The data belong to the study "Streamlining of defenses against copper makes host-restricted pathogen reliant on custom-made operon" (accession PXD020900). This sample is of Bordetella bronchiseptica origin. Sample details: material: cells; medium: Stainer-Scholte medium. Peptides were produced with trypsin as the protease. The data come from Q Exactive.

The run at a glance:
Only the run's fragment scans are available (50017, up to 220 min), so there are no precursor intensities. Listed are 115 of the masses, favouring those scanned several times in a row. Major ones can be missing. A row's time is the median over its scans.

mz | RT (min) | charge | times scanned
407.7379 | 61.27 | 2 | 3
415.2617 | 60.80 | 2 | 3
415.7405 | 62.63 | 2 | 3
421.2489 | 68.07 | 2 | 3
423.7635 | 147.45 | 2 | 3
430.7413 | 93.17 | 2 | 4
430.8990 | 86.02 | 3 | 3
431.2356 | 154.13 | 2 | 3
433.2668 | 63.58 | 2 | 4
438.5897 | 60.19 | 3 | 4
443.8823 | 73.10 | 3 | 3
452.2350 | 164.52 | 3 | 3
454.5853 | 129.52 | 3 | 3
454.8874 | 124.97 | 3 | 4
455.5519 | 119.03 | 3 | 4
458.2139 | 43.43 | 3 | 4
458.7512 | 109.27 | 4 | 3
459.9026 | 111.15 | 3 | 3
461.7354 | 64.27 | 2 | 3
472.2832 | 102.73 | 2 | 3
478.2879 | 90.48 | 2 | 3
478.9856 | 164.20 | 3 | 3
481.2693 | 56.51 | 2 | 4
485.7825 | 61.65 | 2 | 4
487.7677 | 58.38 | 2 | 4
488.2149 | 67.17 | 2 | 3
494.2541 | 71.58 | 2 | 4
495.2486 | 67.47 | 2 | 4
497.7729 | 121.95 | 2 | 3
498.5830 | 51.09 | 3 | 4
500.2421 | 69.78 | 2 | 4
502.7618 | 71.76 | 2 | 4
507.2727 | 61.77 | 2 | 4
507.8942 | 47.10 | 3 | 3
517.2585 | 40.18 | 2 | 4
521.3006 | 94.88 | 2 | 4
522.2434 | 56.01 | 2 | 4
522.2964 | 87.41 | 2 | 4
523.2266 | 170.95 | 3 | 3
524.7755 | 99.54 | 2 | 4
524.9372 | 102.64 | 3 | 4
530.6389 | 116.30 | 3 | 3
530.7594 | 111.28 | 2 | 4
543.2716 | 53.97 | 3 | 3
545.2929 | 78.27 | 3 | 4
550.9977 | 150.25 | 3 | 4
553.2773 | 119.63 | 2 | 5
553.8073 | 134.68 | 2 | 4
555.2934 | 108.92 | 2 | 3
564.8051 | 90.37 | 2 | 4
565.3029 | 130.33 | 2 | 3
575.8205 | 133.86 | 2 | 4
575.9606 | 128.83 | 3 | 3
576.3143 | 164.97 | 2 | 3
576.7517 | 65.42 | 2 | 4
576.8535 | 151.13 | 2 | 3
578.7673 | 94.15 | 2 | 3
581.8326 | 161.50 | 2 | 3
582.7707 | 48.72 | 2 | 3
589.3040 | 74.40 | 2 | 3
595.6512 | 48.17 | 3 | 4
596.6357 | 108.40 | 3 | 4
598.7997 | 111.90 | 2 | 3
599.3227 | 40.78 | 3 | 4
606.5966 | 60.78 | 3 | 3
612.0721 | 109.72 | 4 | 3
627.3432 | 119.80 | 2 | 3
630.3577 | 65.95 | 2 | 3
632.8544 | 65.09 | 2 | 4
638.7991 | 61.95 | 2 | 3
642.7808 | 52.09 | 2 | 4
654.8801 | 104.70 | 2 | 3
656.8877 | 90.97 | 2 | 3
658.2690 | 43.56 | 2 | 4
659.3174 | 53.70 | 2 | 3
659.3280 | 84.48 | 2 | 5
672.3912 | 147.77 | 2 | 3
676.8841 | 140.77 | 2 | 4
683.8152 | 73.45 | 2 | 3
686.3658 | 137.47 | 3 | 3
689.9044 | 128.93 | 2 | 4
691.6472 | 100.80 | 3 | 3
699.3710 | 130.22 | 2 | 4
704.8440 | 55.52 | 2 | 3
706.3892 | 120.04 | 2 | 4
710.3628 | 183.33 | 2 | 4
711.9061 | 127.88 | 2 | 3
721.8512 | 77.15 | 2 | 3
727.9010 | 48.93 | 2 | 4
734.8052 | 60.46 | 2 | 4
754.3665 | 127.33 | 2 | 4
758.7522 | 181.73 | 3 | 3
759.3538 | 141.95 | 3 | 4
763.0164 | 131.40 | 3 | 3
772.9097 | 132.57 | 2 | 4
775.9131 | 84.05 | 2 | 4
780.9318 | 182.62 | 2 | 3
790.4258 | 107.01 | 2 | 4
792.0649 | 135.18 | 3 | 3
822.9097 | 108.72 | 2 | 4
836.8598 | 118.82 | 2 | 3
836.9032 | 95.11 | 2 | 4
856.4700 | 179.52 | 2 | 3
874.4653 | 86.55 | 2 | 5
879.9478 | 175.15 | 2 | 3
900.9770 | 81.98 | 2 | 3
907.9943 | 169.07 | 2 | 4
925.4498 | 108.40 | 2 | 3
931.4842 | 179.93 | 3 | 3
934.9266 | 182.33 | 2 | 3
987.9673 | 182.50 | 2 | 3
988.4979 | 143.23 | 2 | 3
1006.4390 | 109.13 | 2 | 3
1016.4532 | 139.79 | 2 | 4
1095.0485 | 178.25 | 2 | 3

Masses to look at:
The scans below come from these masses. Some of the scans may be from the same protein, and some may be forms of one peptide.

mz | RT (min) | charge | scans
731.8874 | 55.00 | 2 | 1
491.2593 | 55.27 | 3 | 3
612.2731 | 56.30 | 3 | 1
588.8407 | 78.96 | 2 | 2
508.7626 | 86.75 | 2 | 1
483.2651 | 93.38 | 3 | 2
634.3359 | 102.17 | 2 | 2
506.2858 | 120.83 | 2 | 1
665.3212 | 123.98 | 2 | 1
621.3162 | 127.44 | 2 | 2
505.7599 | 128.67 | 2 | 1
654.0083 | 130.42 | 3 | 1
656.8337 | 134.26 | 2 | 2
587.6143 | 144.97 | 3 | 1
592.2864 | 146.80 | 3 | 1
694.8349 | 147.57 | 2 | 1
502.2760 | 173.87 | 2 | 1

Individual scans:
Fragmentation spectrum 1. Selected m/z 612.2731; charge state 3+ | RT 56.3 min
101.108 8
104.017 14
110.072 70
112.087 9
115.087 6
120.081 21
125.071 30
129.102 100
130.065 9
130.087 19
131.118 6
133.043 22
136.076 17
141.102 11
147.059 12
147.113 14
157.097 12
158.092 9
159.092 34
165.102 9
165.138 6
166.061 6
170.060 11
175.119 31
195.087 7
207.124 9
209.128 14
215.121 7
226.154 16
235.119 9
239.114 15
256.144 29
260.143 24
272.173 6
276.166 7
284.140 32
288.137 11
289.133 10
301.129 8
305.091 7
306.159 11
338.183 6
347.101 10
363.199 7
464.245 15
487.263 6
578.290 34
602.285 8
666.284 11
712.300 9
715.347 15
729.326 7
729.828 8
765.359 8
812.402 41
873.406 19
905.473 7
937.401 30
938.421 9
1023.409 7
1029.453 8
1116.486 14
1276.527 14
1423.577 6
Call: KPWFC[+57.0215]SGC[+57.0215]PHNTSTR (prob. 0.99)
Source protein: Pyruvate ferredoxin/flavodoxin oxidoreductase (BB4452, A0A0H3LQY8)
Matched peaks:
- 101.108: a1+
- 110.072: imm(H)
- 112.087: imm(R-NH3)
- 120.081: imm(F)
- 133.043: imm(C(cam))
- 158.092: y1-NH3+
- 159.092: imm(W)
- 175.119: y1+
- 209.128: b2-NH3+
- 226.154: b2+
- 276.166: y2+
- 305.091: C[+57.0215]SG internal
- 363.199: y3+
- 464.245: y4+
- 578.290: y5+
- 712.300: y12++
- 715.347: y6+
- 812.402: y7+
- 1023.409: b8+
- 1029.453: y9+
- 1116.486: y10+
- 1276.527: y11+
- 1423.577: y12+

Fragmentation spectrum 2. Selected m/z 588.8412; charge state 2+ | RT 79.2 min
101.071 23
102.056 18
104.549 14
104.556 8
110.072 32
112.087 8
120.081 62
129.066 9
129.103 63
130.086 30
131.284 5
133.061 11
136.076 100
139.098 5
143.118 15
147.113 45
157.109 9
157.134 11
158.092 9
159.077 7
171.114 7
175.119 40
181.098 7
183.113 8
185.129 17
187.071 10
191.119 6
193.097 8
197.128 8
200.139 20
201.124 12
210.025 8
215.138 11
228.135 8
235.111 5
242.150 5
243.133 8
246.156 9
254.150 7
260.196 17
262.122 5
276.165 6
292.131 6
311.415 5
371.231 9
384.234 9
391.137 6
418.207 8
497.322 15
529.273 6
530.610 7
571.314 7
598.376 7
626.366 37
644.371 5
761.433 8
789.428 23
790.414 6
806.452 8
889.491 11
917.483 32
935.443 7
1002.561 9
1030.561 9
Call: RQVLEYQLK (prob. 0.99)
Source protein: Pyruvate ferredoxin/flavodoxin oxidoreductase (BB4452, A0A0H3LQY8)
Matched peaks:
- 101.071: imm(Q)
- 102.056: imm(E)
- 112.087: imm(R-NH3)
- 129.103: y1-H2O+
- 130.086: y1-NH3+
- 136.076: imm(Y)
- 147.113: y1+
- 260.196: y2+
- 276.165: y4++
- 371.231: y3-NH3+
- 384.234: b3+
- 497.322: b4+
- 626.366: b5+
- 761.433: a6+
- 789.428: b6+
- 889.491: a7+
- 917.483: b7+
- 1002.561: y8-H2O+
- 1030.561: b8+

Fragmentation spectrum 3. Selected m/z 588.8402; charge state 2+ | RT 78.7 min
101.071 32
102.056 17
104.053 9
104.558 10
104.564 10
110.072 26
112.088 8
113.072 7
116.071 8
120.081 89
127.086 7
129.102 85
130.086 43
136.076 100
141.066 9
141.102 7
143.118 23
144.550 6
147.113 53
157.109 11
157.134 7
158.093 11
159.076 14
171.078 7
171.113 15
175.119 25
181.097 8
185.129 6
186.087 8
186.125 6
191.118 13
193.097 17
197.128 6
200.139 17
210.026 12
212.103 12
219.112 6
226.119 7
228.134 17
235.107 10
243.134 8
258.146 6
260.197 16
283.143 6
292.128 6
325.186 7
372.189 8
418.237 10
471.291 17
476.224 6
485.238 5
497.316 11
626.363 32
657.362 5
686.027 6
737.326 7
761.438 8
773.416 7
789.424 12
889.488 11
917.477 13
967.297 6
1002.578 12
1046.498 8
The same precursor as scan 2. Recurring here: scan 2's b4+, b5+, b6+, b7+, y1+ and y2+.
Call: RQVLEYQLK (prob. 0.99)
Source protein: Pyruvate ferredoxin/flavodoxin oxidoreductase (BB4452, A0A0H3LQY8)
Matched peaks:
- 101.071: imm(Q)
- 102.056: imm(E)
- 112.088: imm(R-NH3)
- 129.102: y1-H2O+
- 130.086: y1-NH3+
- 136.076: imm(Y)
- 147.113: y1+
- 260.197: y2+
- 497.316: b4+
- 626.363: b5+
- 789.424: b6+
- 889.488: a7+
- 917.477: b7+
- 1002.578: y8-H2O+

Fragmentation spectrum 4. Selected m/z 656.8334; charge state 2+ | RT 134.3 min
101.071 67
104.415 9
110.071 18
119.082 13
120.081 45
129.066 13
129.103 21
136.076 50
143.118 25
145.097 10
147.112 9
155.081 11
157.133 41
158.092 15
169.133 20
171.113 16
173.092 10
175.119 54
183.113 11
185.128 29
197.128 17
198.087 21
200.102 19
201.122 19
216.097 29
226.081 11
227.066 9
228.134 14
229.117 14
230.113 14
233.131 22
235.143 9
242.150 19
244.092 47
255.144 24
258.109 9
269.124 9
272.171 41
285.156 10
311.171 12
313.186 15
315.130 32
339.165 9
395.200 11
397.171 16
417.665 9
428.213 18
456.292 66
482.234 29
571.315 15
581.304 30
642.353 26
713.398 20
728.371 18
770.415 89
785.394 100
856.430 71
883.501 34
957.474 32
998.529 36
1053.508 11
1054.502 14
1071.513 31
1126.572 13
Call: AGLNTAGFVSGYR (prob. 0.99)
Source protein: Pyruvate ferredoxin/flavodoxin oxidoreductase (BB4452, A0A0H3LQY8)
Matched peaks:
- 101.071: a2+
- 120.081: imm(F)
- 129.066: b2+
- 136.076: imm(Y)
- 158.092: y1-NH3+
- 175.119: y1+
- 230.113: TAG internal
- 242.150: b3+
- 285.156: GLN internal
- 339.165: b4-NH3+
- 395.200: y3+
- 482.234: y4+
- 581.304: y5+
- 728.371: y6+
- 785.394: y7+
- 856.430: y8+
- 957.474: y9+
- 1053.508: y10-H2O+
- 1054.502: y10-NH3+
- 1071.513: y10+
Likely co-fragmented peptide: LAQDLGAADALPR [z=2] - b2+ 185.128, y2+ 272.171, b3+ 313.186, b4+ 428.213, y4+ 456.292, y5+ 571.315, y6+ 642.353, y7+ 713.398, y8+ 770.415, y9+ 883.501, y10+ 998.529

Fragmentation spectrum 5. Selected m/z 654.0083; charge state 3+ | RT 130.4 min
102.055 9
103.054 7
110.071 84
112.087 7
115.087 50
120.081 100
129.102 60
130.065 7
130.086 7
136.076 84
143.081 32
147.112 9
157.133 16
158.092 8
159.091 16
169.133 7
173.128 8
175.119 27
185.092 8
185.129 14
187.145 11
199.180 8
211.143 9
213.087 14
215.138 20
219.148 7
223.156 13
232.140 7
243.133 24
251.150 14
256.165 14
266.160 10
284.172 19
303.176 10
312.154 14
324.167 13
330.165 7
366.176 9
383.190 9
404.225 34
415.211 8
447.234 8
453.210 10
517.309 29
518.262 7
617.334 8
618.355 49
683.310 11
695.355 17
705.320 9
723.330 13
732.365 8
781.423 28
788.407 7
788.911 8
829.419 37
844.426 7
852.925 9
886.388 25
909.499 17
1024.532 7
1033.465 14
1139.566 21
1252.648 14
Call: AALESVHLDDKYTLTAGR (prob. 0.99)
Source protein: Pyruvate ferredoxin/flavodoxin oxidoreductase (BB4452, A0A0H3LQY8)
Matched peaks:
- 102.055: imm(E)
- 110.071: imm(H)
- 112.087: imm(R-NH3)
- 115.087: a2+
- 136.076: imm(Y)
- 143.081: b2+
- 157.133: AL-CO internal
- 158.092: y1-NH3+
- 175.119: y1+
- 185.129: AL internal
- 187.145: TL-CO internal
- 215.138: TL internal
- 223.156: HL-CO internal
- 232.140: y2+
- 243.133: LE internal
- 251.150: HL internal
- 256.165: b3+
- 303.176: y3+
- 312.154: LES-H2O internal
- 324.167: SVH internal
- 330.165: LES internal
- 366.176: HLD internal
- 404.225: y4+
- 453.210: ESVH internal
- 517.309: y5+
- 618.355: y6+
- 695.355: y12++
- 781.423: y7+
- 788.407: y14++
- 788.911: y14++ iso1
- 829.419: b15++
- 844.426: y15-NH3++
- 852.925: y15++
- 909.499: y8+
- 1024.532: y9+
- 1139.566: y10+
- 1252.648: y11+
Likely co-fragmented peptide: KSEGGYTYFVPDVAYHK [z=3] - y1+ 147.112, y2+ 284.172, y3+ 447.234, y5+ 617.334, b7+ 723.330, y6+ 732.365, b8+ 886.388, b9+ 1033.465

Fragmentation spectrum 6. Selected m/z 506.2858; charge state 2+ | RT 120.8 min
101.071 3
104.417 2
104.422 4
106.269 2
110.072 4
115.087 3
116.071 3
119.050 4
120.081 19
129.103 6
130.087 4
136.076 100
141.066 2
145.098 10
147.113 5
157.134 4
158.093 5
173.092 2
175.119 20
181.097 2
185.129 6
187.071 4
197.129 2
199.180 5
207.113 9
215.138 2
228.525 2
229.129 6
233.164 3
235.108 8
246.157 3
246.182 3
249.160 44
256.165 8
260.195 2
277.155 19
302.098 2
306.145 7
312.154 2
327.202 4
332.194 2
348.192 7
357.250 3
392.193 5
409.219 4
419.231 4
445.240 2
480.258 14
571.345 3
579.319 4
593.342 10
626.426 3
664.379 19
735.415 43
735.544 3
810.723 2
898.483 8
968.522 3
Call: LYAALAYAR (prob. 0.99)
Source protein: Pyruvate ferredoxin/flavodoxin oxidoreductase (BB4452, A0A0H3LQY8)
Matched peaks:
- 136.076: imm(Y)
- 157.134: AL-CO internal
- 158.093: y1-NH3+
- 175.119: y1+
- 185.129: AL internal
- 207.113: YA-CO internal
- 229.129: y2-NH3+
- 235.108: YA internal
- 246.157: y2+
- 249.160: a2+
- 256.165: AAL internal
- 277.155: b2+
- 306.145: YAA internal
- 327.202: AALA internal
- 348.192: b3+
- 392.193: y3-NH3+
- 409.219: y3+
- 419.231: b4+
- 480.258: y4+
- 593.342: y5+
- 664.379: y6+
- 735.415: y7+
- 898.483: y8+

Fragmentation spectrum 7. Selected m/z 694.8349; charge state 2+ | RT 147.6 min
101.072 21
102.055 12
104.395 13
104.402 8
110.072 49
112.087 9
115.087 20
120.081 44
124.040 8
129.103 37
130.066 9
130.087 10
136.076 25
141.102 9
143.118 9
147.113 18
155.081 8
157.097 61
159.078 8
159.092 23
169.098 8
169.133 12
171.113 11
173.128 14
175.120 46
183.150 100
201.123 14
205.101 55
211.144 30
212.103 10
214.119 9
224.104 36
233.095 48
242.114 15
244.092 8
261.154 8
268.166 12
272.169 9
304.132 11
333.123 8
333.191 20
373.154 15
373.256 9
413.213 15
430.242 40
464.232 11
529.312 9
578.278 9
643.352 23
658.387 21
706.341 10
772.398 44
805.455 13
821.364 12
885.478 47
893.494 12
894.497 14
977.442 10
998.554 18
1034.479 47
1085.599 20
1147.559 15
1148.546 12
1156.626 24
Call: GSPLGGVDQNMWK (prob. 0.99)
Source protein: Pyruvate ferredoxin/flavodoxin oxidoreductase (BB4452, A0A0H3LQY8)
Matched peaks:
- 101.072: imm(Q)
- 129.103: y1-H2O+
- 130.087: y1-NH3+
- 147.113: y1+
- 159.092: imm(W)
- 214.119: a3+
- 224.104: b3-H2O+
- 242.114: b3+
- 333.191: y2+
- 464.232: y3+
- 578.278: y4+
- 706.341: y5+
- 821.364: y6+
- 977.442: y8+
- 1034.479: y9+
- 1147.559: y10+
Likely co-fragmented peptide: TMASLIENVPASR [z=2] - y1+ 175.120, b2+ 233.095, b3+ 304.132, y4+ 430.242, y5+ 529.312, y6+ 643.352, y7+ 772.398, y8+ 885.478, y10+ 1085.599, y11+ 1156.626

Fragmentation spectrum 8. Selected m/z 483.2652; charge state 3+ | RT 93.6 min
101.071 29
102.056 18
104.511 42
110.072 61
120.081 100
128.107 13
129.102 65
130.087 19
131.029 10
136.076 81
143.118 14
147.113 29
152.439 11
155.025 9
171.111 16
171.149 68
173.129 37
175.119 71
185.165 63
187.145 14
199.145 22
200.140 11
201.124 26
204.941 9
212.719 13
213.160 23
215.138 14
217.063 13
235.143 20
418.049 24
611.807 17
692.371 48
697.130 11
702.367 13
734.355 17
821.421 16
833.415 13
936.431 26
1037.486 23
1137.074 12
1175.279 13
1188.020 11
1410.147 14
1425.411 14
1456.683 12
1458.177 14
Call: IVVVTDEPEKYR (prob. 0.99)
Source protein: Pyruvate ferredoxin/flavodoxin oxidoreductase (BB4452, A0A0H3LQY8)
Matched peaks:
- 102.056: imm(E)
- 136.076: imm(Y)
- 175.119: y1+
- 185.165: a2+
- 213.160: b2+
- 692.371: y5+
- 821.421: y6+
- 936.431: y7+
- 1037.486: y8+

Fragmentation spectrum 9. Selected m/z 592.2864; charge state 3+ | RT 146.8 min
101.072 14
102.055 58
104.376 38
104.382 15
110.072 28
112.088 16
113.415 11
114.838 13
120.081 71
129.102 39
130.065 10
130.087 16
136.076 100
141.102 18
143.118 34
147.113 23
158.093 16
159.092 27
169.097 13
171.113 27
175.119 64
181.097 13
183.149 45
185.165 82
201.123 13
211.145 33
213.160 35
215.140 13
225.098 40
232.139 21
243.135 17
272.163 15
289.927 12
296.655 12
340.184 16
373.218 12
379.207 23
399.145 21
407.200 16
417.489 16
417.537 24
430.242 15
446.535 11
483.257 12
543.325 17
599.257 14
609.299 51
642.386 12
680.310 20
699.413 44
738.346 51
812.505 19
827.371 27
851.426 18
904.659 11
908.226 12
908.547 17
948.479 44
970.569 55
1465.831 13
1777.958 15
Call: SHC[+71.0371]LSVEPLETEFGR (prob. 0.90)
Source protein: Pyruvate ferredoxin/flavodoxin oxidoreductase (BB4452, A0A0H3LQY8)
Matched peaks:
- 102.055: imm(E)
- 110.072: imm(H)
- 112.088: imm(R-NH3)
- 120.081: imm(F)
- 158.093: y1-NH3+
- 175.119: y1+
- 225.098: b2+
- 232.139: y2+
- 340.184: EPL internal
- 379.207: y3+
- 399.145: b3+
- 599.257: b5+
- 609.299: y5+
- 738.346: y6+
- 827.371: b7+
- 851.426: y7+
- 948.479: y8+

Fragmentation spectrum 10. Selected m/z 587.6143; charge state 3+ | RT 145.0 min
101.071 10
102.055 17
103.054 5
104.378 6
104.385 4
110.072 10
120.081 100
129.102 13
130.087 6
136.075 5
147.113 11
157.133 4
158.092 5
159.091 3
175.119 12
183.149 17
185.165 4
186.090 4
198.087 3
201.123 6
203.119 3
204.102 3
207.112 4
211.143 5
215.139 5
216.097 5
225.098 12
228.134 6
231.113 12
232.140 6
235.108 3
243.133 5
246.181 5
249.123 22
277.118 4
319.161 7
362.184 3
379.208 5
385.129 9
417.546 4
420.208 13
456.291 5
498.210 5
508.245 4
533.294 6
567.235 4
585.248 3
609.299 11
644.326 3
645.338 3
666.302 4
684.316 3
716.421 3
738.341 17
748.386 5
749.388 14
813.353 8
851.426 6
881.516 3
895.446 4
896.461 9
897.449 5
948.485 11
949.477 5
Against scan 9, the neutral mass is about 14.02 Da lighter. Recurring here: that scan's b2+, y1+, y2+, y3+, y5+, y6+, y7+ and y8+. Moved by the same mass: scan 9's b3+ to 385.129, b5+ to 585.248, b7+ to 813.353.
Call: SHC[+57.0215]LSVEPLETEFGR (prob. 0.99)
Source protein: Pyruvate ferredoxin/flavodoxin oxidoreductase (BB4452, A0A0H3LQY8)
Matched peaks:
- 102.055: imm(E)
- 110.072: imm(H)
- 120.081: imm(F)
- 158.092: y1-NH3+
- 175.119: y1+
- 183.149: PL-CO internal
- 201.123: LS internal
- 211.143: PL internal
- 215.139: LE-CO internal
- 225.098: b2+
- 232.140: y2+
- 243.133: LE internal
- 362.184: y3-NH3+
- 379.208: y3+
- 385.129: b3+
- 498.210: b4+
- 508.245: y4+
- 567.235: b5-H2O+
- 585.248: b5+
- 609.299: y5+
- 666.302: b6-H2O+
- 684.316: b6+
- 738.341: y6+
- 813.353: b7+
- 851.426: y7+
- 948.485: y8+
Likely co-fragmented peptide: EFFSQLTGDK [z=2] - y1+ 147.113, b2+ 277.118, y3+ 319.161, y4+ 420.208, y5+ 533.294, y7+ 748.386, y8+ 895.446

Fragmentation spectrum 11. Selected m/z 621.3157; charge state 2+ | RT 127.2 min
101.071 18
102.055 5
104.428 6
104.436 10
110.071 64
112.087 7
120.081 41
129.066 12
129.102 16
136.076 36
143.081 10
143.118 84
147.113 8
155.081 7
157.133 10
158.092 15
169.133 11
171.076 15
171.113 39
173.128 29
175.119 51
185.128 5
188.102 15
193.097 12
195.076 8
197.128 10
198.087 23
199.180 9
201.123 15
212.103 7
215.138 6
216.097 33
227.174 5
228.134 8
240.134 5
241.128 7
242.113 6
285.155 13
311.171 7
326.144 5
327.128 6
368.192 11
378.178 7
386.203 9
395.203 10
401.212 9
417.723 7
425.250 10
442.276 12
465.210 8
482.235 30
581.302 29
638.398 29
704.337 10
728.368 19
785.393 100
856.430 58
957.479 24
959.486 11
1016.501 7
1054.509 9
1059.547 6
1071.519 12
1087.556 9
Against scan 4, the neutral mass is about 71.04 Da lighter. Shared peaks include that scan's y3+, y4+, y5+, y6+, y7+, y8+, y9+ and y10+. Moved by the same mass: scan 4's b3+ to 171.113 (b2+ here).
Call: GLNTAGFVSGYR (prob. 0.99)
Source protein: Pyruvate ferredoxin/flavodoxin oxidoreductase (BB4452, A0A0H3LQY8)
Matched peaks:
- 101.071: AG-CO internal
- 112.087: imm(R-NH3)
- 120.081: imm(F)
- 129.066: AG internal
- 136.076: imm(Y)
- 143.118: a2+
- 158.092: y1-NH3+
- 171.113: b2+
- 175.119: y1+
- 188.102: NT-CO internal
- 198.087: NT-H2O internal
- 216.097: NT internal
- 228.134: LN internal
- 285.155: b3+
- 368.192: b4-H2O+
- 378.178: y3-NH3+
- 386.203: b4+
- 395.203: y3+
- 465.210: y4-NH3+
- 482.235: y4+
- 581.302: y5+
- 728.368: y6+
- 785.393: y7+
- 856.430: y8+
- 957.479: y9+
- 1071.519: y10+

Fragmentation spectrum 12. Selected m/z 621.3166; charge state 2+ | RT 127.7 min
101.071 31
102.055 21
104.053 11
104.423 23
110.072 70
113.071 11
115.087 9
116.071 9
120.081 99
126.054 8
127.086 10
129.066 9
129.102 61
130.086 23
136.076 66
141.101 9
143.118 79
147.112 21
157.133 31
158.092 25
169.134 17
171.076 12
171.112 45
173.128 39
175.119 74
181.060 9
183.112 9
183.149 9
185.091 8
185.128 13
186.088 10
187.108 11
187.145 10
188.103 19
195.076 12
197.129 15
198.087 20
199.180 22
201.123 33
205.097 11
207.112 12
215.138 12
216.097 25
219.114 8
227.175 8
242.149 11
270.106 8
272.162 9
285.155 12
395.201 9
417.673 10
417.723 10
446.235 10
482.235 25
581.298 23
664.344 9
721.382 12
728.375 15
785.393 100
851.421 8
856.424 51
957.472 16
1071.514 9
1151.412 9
Same precursor as scan 11. Shared peaks include that scan's y3+, y4+, y5+, y6+, y7+, y8+, y9+ and y10+.
Call: GLNTAGFVSGYR (prob. 0.99)
Source protein: Pyruvate ferredoxin/flavodoxin oxidoreductase (BB4452, A0A0H3LQY8)
Matched peaks:
- 101.071: AG-CO internal
- 120.081: imm(F)
- 129.066: AG internal
- 136.076: imm(Y)
- 143.118: a2+
- 158.092: y1-NH3+
- 171.112: b2+
- 175.119: y1+
- 187.108: VS internal
- 188.103: NT-CO internal
- 198.087: NT-H2O internal
- 205.097: GF internal
- 216.097: NT internal
- 285.155: b3+
- 395.201: y3+
- 482.235: y4+
- 581.298: y5+
- 728.375: y6+
- 785.393: y7+
- 856.424: y8+
- 957.472: y9+
- 1071.514: y10+

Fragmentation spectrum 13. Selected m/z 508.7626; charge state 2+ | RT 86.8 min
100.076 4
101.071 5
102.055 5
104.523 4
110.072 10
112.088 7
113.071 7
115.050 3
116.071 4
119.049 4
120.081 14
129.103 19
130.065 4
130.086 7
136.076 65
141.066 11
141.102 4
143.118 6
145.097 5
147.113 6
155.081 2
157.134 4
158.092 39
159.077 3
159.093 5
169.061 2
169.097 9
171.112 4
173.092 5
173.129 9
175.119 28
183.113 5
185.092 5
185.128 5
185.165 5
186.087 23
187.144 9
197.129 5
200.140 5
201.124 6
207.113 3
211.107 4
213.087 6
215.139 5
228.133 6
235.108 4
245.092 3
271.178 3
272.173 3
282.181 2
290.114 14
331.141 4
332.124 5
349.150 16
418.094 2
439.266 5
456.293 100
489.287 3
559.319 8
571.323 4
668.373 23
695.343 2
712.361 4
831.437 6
Call: NAYPDPALR (prob. 0.99)
Source protein: Pyruvate ferredoxin/flavodoxin oxidoreductase (BB4452, A0A0H3LQY8)
Matched peaks:
- 112.088: imm(R-NH3)
- 136.076: imm(Y)
- 141.102: PA-CO internal
- 157.134: AL-CO internal
- 158.092: a2+
- 169.061: b2-NH3+
- 169.097: PA internal
- 175.119: y1+
- 185.092: PD-CO internal
- 185.128: AL internal
- 186.087: b2+
- 207.113: AY-CO internal
- 213.087: PD internal
- 235.108: AY internal
- 271.178: y2-NH3+
- 282.181: PAL internal
- 331.141: b3-H2O+
- 332.124: b3-NH3+
- 349.150: b3+
- 439.266: y4-NH3+
- 456.293: y4+
- 571.323: y5+
- 668.373: y6+
- 831.437: y7+

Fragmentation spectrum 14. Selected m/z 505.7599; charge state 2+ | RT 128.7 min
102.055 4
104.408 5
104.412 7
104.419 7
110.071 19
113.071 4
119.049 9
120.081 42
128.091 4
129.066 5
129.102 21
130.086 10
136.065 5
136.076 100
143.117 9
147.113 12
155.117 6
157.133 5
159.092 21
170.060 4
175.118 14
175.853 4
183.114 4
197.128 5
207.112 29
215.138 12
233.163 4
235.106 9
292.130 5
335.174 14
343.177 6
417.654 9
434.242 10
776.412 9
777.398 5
Call: YAGVWVGMK (prob. 0.99)
Source protein: Pyruvate ferredoxin/flavodoxin oxidoreductase (BB4452, A0A0H3LQY8)
Matched peaks:
- 129.066: AG internal
- 129.102: y1-H2O+
- 130.086: y1-NH3+
- 136.076: imm(Y)
- 147.113: y1+
- 159.092: imm(W)
- 207.112: a2+
- 235.106: b2+
- 292.130: b3+
- 335.174: y3+
- 343.177: GVW internal
- 434.242: y4+
- 776.412: y7+

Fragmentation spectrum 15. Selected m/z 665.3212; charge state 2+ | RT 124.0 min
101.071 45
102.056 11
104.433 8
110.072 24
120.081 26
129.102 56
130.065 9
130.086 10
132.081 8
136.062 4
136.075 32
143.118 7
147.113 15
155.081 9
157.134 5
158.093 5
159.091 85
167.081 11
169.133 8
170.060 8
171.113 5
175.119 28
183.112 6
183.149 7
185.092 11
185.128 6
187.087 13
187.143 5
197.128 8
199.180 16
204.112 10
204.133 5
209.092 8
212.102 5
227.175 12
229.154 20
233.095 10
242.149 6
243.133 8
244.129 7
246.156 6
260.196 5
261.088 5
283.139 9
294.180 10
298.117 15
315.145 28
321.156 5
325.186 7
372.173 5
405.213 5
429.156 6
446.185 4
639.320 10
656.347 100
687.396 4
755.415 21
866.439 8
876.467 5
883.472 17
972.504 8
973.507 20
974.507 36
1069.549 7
Call: EMWQVPNAQAR (prob. 0.99)
Source protein: Pyruvate ferredoxin/flavodoxin oxidoreductase (BB4452, A0A0H3LQY8)
Matched peaks:
- 101.071: imm(Q)
- 102.056: a1+
- 158.093: y1-NH3+
- 159.091: imm(W)
- 175.119: y1+
- 233.095: a2+
- 246.156: y2+
- 261.088: b2+
- 283.139: PNA internal
- 325.186: QVP internal
- 429.156: b3-H2O+
- 446.185: MWQ internal
- 639.320: y6-NH3+
- 656.347: y6+
- 755.415: y7+
- 866.439: y8-NH3+
- 883.472: y8+
- 1069.549: y9+

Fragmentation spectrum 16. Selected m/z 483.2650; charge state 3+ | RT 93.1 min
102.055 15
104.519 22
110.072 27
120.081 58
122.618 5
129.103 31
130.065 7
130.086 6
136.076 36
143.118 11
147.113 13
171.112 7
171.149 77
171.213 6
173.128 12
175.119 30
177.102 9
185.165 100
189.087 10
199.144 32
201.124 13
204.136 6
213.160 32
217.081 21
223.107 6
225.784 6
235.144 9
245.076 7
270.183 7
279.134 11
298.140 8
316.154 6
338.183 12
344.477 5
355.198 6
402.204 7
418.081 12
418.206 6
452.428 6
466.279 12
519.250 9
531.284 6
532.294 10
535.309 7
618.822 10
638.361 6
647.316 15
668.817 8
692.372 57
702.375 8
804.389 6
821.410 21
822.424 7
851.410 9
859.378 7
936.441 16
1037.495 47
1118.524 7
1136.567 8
The same precursor as scan 8. Shared peaks include that scan's b2+, y1+, y5+, y6+, y7+ and y8+.
Call: IVVVTDEPEKYR (prob. 0.99)
Source protein: Pyruvate ferredoxin/flavodoxin oxidoreductase (BB4452, A0A0H3LQY8)
Matched peaks:
- 102.055: imm(E)
- 136.076: imm(Y)
- 171.149: VV-CO internal
- 173.128: VT-CO internal
- 175.119: y1+
- 185.165: a2+
- 189.087: TD-CO internal
- 199.144: VV internal
- 201.124: VT internal
- 213.160: b2+
- 217.081: TD internal
- 245.076: DE internal
- 338.183: y2+
- 355.198: PEK internal
- 402.204: y6-H2O++
- 466.279: y3+
- 519.250: y8++
- 692.372: y5+
- 804.389: y6-NH3+
- 821.410: y6+
- 936.441: y7+
- 1037.495: y8+
- 1136.567: y9+

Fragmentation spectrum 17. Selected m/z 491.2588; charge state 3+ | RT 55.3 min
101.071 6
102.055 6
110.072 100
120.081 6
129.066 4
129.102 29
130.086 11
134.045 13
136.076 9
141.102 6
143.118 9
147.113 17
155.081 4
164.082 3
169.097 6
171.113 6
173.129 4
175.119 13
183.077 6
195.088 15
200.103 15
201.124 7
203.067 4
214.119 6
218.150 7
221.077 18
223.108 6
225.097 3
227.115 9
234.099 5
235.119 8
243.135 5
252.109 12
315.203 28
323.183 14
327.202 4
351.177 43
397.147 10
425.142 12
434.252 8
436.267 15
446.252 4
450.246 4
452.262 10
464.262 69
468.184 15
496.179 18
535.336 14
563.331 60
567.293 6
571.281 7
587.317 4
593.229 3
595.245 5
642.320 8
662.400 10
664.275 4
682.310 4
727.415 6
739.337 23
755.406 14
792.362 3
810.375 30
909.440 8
Call: HGGVLVVAGDDHPAK (prob. 0.99)
Source protein: Pyruvate ferredoxin/flavodoxin oxidoreductase (BB4452, A0A0H3LQY8)
Matched peaks:
- 101.071: AG-CO internal
- 110.072: imm(H)
- 129.066: AG internal
- 129.102: y1-H2O+
- 130.086: y1-NH3+
- 141.102: PA-CO internal
- 143.118: VA-CO internal
- 147.113: y1+
- 169.097: PA internal
- 171.113: VA internal
- 195.088: b2+
- 201.124: y2-NH3+
- 214.119: GGV internal
- 218.150: y2+
- 234.099: b3-H2O+
- 235.119: HP internal
- 252.109: b3+
- 315.203: y3+
- 323.183: a4+
- 327.202: GGVL internal
- 351.177: b4+
- 425.142: GDDH internal
- 434.252: y4-H2O+
- 436.267: a5+
- 446.252: b5-H2O+
- 452.262: y4+
- 464.262: b5+
- 535.336: a6+
- 563.331: b6+
- 567.293: y5+
- 662.400: b7+
- 682.310: y6+
- 739.337: y7+
- 792.362: y8-H2O+
- 810.375: y8+
- 909.440: y9+

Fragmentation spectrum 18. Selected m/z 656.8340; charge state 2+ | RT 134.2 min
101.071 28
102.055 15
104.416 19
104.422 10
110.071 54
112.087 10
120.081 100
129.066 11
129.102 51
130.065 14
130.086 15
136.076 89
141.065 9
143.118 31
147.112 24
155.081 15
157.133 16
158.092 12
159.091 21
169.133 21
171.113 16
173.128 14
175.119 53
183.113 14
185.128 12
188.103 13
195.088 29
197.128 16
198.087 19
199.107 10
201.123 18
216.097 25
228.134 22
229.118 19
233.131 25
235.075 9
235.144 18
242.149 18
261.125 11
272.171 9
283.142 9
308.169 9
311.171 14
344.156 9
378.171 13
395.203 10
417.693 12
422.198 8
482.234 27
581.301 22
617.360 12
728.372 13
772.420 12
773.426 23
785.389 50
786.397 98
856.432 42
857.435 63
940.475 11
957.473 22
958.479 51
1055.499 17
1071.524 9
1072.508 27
The same precursor as scan 4 and at about the same time. Shared peaks include scan 4's y3+, y4+, y5+, y6+, y7+, y8+, y9+ and y10+.
Call: AGLNTAGFVSGYR (prob. 0.99)
Source protein: Pyruvate ferredoxin/flavodoxin oxidoreductase (BB4452, A0A0H3LQY8)
Matched peaks:
- 101.071: a2+
- 112.087: imm(R-NH3)
- 120.081: imm(F)
- 129.066: b2+
- 136.076: imm(Y)
- 158.092: y1-NH3+
- 175.119: y1+
- 242.149: b3+
- 344.156: NTAG internal
- 395.203: y3+
- 482.234: y4+
- 581.301: y5+
- 728.372: y6+
- 785.389: y7+
- 856.432: y8+
- 957.473: y9+
- 1071.524: y10+

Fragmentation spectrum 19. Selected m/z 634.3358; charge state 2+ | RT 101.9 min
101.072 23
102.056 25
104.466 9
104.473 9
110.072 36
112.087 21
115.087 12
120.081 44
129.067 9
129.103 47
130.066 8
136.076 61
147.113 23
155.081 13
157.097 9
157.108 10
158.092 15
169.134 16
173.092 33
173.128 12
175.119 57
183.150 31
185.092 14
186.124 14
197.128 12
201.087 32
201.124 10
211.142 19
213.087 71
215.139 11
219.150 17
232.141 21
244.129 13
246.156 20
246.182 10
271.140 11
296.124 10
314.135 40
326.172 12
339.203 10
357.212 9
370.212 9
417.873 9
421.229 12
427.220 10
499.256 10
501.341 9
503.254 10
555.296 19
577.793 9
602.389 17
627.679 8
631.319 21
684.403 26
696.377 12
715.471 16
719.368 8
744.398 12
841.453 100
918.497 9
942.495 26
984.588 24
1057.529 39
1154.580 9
Call: LPDTPLQQEAR (prob. 0.99)
Source protein: Pyruvate ferredoxin/flavodoxin oxidoreductase (BB4452, A0A0H3LQY8)
Matched peaks:
- 101.072: imm(Q)
- 102.056: imm(E)
- 112.087: imm(R-NH3)
- 157.108: y1-H2O+
- 158.092: y1-NH3+
- 175.119: y1+
- 183.150: a2+
- 211.142: b2+
- 246.156: y2+
- 296.124: PDT-H2O internal
- 314.135: PDT internal
- 326.172: b3+
- 339.203: PLQ internal
- 370.212: LQQ internal
- 421.229: y7++
- 427.220: b4+
- 503.254: y4+
- 577.793: y10++
- 631.319: y5+
- 744.398: y6+
- 841.453: y7+
- 942.495: y8+
- 1057.529: y9+
- 1154.580: y10+

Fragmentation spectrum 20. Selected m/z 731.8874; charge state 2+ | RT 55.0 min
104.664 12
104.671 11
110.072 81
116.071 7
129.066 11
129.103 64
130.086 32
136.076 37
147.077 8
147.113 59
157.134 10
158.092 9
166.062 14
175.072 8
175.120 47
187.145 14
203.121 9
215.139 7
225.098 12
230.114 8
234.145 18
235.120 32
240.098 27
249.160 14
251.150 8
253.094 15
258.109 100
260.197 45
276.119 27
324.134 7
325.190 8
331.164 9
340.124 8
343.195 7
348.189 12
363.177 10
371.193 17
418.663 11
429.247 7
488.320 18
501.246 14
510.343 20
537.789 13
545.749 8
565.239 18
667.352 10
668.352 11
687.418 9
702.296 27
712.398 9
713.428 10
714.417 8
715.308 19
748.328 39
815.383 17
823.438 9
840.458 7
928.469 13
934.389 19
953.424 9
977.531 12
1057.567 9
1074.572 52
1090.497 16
Call: SSTLPHQSDHILK (prob. 0.99)
Source protein: Pyruvate ferredoxin/flavodoxin oxidoreductase (BB4452, A0A0H3LQY8)
Matched peaks:
- 110.072: imm(H)
- 129.103: y1-H2O+
- 130.086: y1-NH3+
- 147.077: a2+
- 147.113: y1+
- 175.072: b2+
- 187.145: TL-CO internal
- 215.139: TL internal
- 225.098: DH-CO internal
- 235.120: PH internal
- 251.150: HI internal
- 253.094: DH internal
- 258.109: b3-H2O+
- 260.197: y2+
- 276.119: b3+
- 340.124: SDH internal
- 348.189: y6-NH3++
- 363.177: PHQ internal
- 371.193: b4-H2O+
- 510.343: y4+
- 537.789: y9++
- 545.749: b10++
- 565.239: PHQSD internal
- 702.296: PHQSDH internal
- 712.398: y6+
- 823.438: y7-NH3+
- 840.458: y7+
- 1074.572: y9+
- 1090.497: b10+

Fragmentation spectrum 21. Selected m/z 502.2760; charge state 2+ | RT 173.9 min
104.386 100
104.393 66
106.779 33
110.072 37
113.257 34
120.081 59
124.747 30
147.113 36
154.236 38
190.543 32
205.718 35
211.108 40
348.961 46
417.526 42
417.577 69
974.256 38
Call: unassigned

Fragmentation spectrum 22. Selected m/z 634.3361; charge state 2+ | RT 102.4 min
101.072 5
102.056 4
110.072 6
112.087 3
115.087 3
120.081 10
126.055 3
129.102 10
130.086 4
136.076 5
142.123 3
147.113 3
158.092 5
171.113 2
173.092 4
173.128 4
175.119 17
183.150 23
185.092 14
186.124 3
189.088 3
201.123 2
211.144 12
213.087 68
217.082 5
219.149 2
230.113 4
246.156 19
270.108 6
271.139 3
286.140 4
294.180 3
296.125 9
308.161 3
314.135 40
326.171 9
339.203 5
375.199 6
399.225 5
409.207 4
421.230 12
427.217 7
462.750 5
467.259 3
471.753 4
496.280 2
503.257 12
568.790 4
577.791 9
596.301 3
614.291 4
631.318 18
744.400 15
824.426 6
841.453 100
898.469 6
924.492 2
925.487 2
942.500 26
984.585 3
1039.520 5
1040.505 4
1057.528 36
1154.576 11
The same precursor as scan 19. The peaks in common include scan 19's y5+, y6+, y7+, y7++, y8+, y9+, y10+ and y10++.
Call: LPDTPLQQEAR (prob. 0.99)
Source protein: Pyruvate ferredoxin/flavodoxin oxidoreductase (BB4452, A0A0H3LQY8)
Matched peaks:
- 101.072: imm(Q)
- 102.056: imm(E)
- 112.087: imm(R-NH3)
- 158.092: y1-NH3+
- 175.119: y1+
- 183.150: a2+
- 185.092: PD-CO internal
- 189.088: DT-CO internal
- 211.144: b2+
- 213.087: PD internal
- 217.082: DT internal
- 246.156: y2+
- 296.125: PDT-H2O internal
- 308.161: b3-H2O+
- 314.135: PDT internal
- 326.171: b3+
- 339.203: PLQ internal
- 375.199: y3+
- 399.225: a4+
- 409.207: b4-H2O+
- 421.230: y7++
- 427.217: b4+
- 462.750: y8-H2O++
- 467.259: PLQQ internal
- 471.753: y8++
- 503.257: y4+
- 568.790: y10-H2O++
- 577.791: y10++
- 596.301: PLQQE internal
- 614.291: y5-NH3+
- 631.318: y5+
- 744.400: y6+
- 824.426: y7-NH3+
- 841.453: y7+
- 924.492: y8-H2O+
- 942.500: y8+
- 1039.520: y9-H2O+
- 1040.505: y9-NH3+
- 1057.528: y9+
- 1154.576: y10+

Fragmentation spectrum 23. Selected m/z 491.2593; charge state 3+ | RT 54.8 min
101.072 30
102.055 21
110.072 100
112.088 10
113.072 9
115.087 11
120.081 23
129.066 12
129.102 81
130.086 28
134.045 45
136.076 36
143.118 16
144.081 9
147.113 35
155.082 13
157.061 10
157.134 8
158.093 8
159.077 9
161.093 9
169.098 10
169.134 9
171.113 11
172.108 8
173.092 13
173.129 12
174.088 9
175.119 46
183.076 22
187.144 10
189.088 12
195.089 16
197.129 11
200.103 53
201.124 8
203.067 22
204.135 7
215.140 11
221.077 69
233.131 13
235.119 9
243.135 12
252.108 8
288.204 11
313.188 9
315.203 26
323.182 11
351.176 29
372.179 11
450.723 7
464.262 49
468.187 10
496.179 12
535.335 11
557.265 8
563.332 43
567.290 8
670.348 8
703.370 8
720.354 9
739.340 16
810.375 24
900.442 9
Same precursor as scan 17. The peaks in common include scan 17's b4+, b5+, b6+, y1+, y3+, y5+, y7+ and y8+.
Call: HGGVLVVAGDDHPAK (prob. 0.99)
Source protein: Pyruvate ferredoxin/flavodoxin oxidoreductase (BB4452, A0A0H3LQY8)
Matched peaks:
- 110.072: imm(H)
- 129.102: y1-H2O+
- 130.086: y1-NH3+
- 147.113: y1+
- 195.089: b2+
- 201.124: y2-NH3+
- 252.108: b3+
- 315.203: y3+
- 323.182: a4+
- 351.176: b4+
- 464.262: b5+
- 535.335: a6+
- 563.332: b6+
- 567.290: y5+
- 739.340: y7+
- 810.375: y8+

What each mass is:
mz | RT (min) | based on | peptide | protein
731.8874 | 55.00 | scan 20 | SSTLPHQSDHILK | Pyruvate ferredoxin/flavodoxin oxidoreductase (A0A0H3LQY8)
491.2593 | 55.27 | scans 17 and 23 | HGGVLVVAGDDHPAK | Pyruvate ferredoxin/flavodoxin oxidoreductase (A0A0H3LQY8)
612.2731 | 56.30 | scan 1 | KPWFC[+57.0215]SGC[+57.0215]PHNTSTR | Pyruvate ferredoxin/flavodoxin oxidoreductase (A0A0H3LQY8)
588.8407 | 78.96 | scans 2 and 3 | RQVLEYQLK | Pyruvate ferredoxin/flavodoxin oxidoreductase (A0A0H3LQY8)
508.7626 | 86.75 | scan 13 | NAYPDPALR | Pyruvate ferredoxin/flavodoxin oxidoreductase (A0A0H3LQY8)
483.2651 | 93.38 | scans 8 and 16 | IVVVTDEPEKYR | Pyruvate ferredoxin/flavodoxin oxidoreductase (A0A0H3LQY8)
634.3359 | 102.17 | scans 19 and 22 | LPDTPLQQEAR | Pyruvate ferredoxin/flavodoxin oxidoreductase (A0A0H3LQY8)
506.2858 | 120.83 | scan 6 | LYAALAYAR | Pyruvate ferredoxin/flavodoxin oxidoreductase (A0A0H3LQY8)
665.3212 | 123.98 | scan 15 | EMWQVPNAQAR | Pyruvate ferredoxin/flavodoxin oxidoreductase (A0A0H3LQY8)
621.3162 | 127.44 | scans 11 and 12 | GLNTAGFVSGYR | Pyruvate ferredoxin/flavodoxin oxidoreductase (A0A0H3LQY8)
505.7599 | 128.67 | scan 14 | YAGVWVGMK | Pyruvate ferredoxin/flavodoxin oxidoreductase (A0A0H3LQY8)
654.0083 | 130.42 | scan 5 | AALESVHLDDKYTLTAGR | Pyruvate ferredoxin/flavodoxin oxidoreductase (A0A0H3LQY8)
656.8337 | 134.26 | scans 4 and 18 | AGLNTAGFVSGYR | Pyruvate ferredoxin/flavodoxin oxidoreductase (A0A0H3LQY8)
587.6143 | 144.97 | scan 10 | SHC[+57.0215]LSVEPLETEFGR | Pyruvate ferredoxin/flavodoxin oxidoreductase (A0A0H3LQY8)
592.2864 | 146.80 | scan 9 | SHC[+71.0371]LSVEPLETEFGR | Pyruvate ferredoxin/flavodoxin oxidoreductase (A0A0H3LQY8)
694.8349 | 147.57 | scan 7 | GSPLGGVDQNMWK | Pyruvate ferredoxin/flavodoxin oxidoreductase (A0A0H3LQY8)
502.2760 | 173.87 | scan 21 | unlabelled | -

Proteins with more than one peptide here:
- Scans 1, 2, 3, 4, 5, 6, 7, 8, 9, 10, 11, 12, 13, 14, 15, 16, 17, 18, 19, 20, 22 and 23: 15 peptides of Pyruvate ferredoxin/flavodoxin oxidoreductase (BB4452, A0A0H3LQY8). These scans cover residues 11-28, 51-76, 147-174, 202-210, 248-258, 264-272, 279-289, 354-362, 455-469, 584-595, 645-653 and 671-685 of its 1202 residues.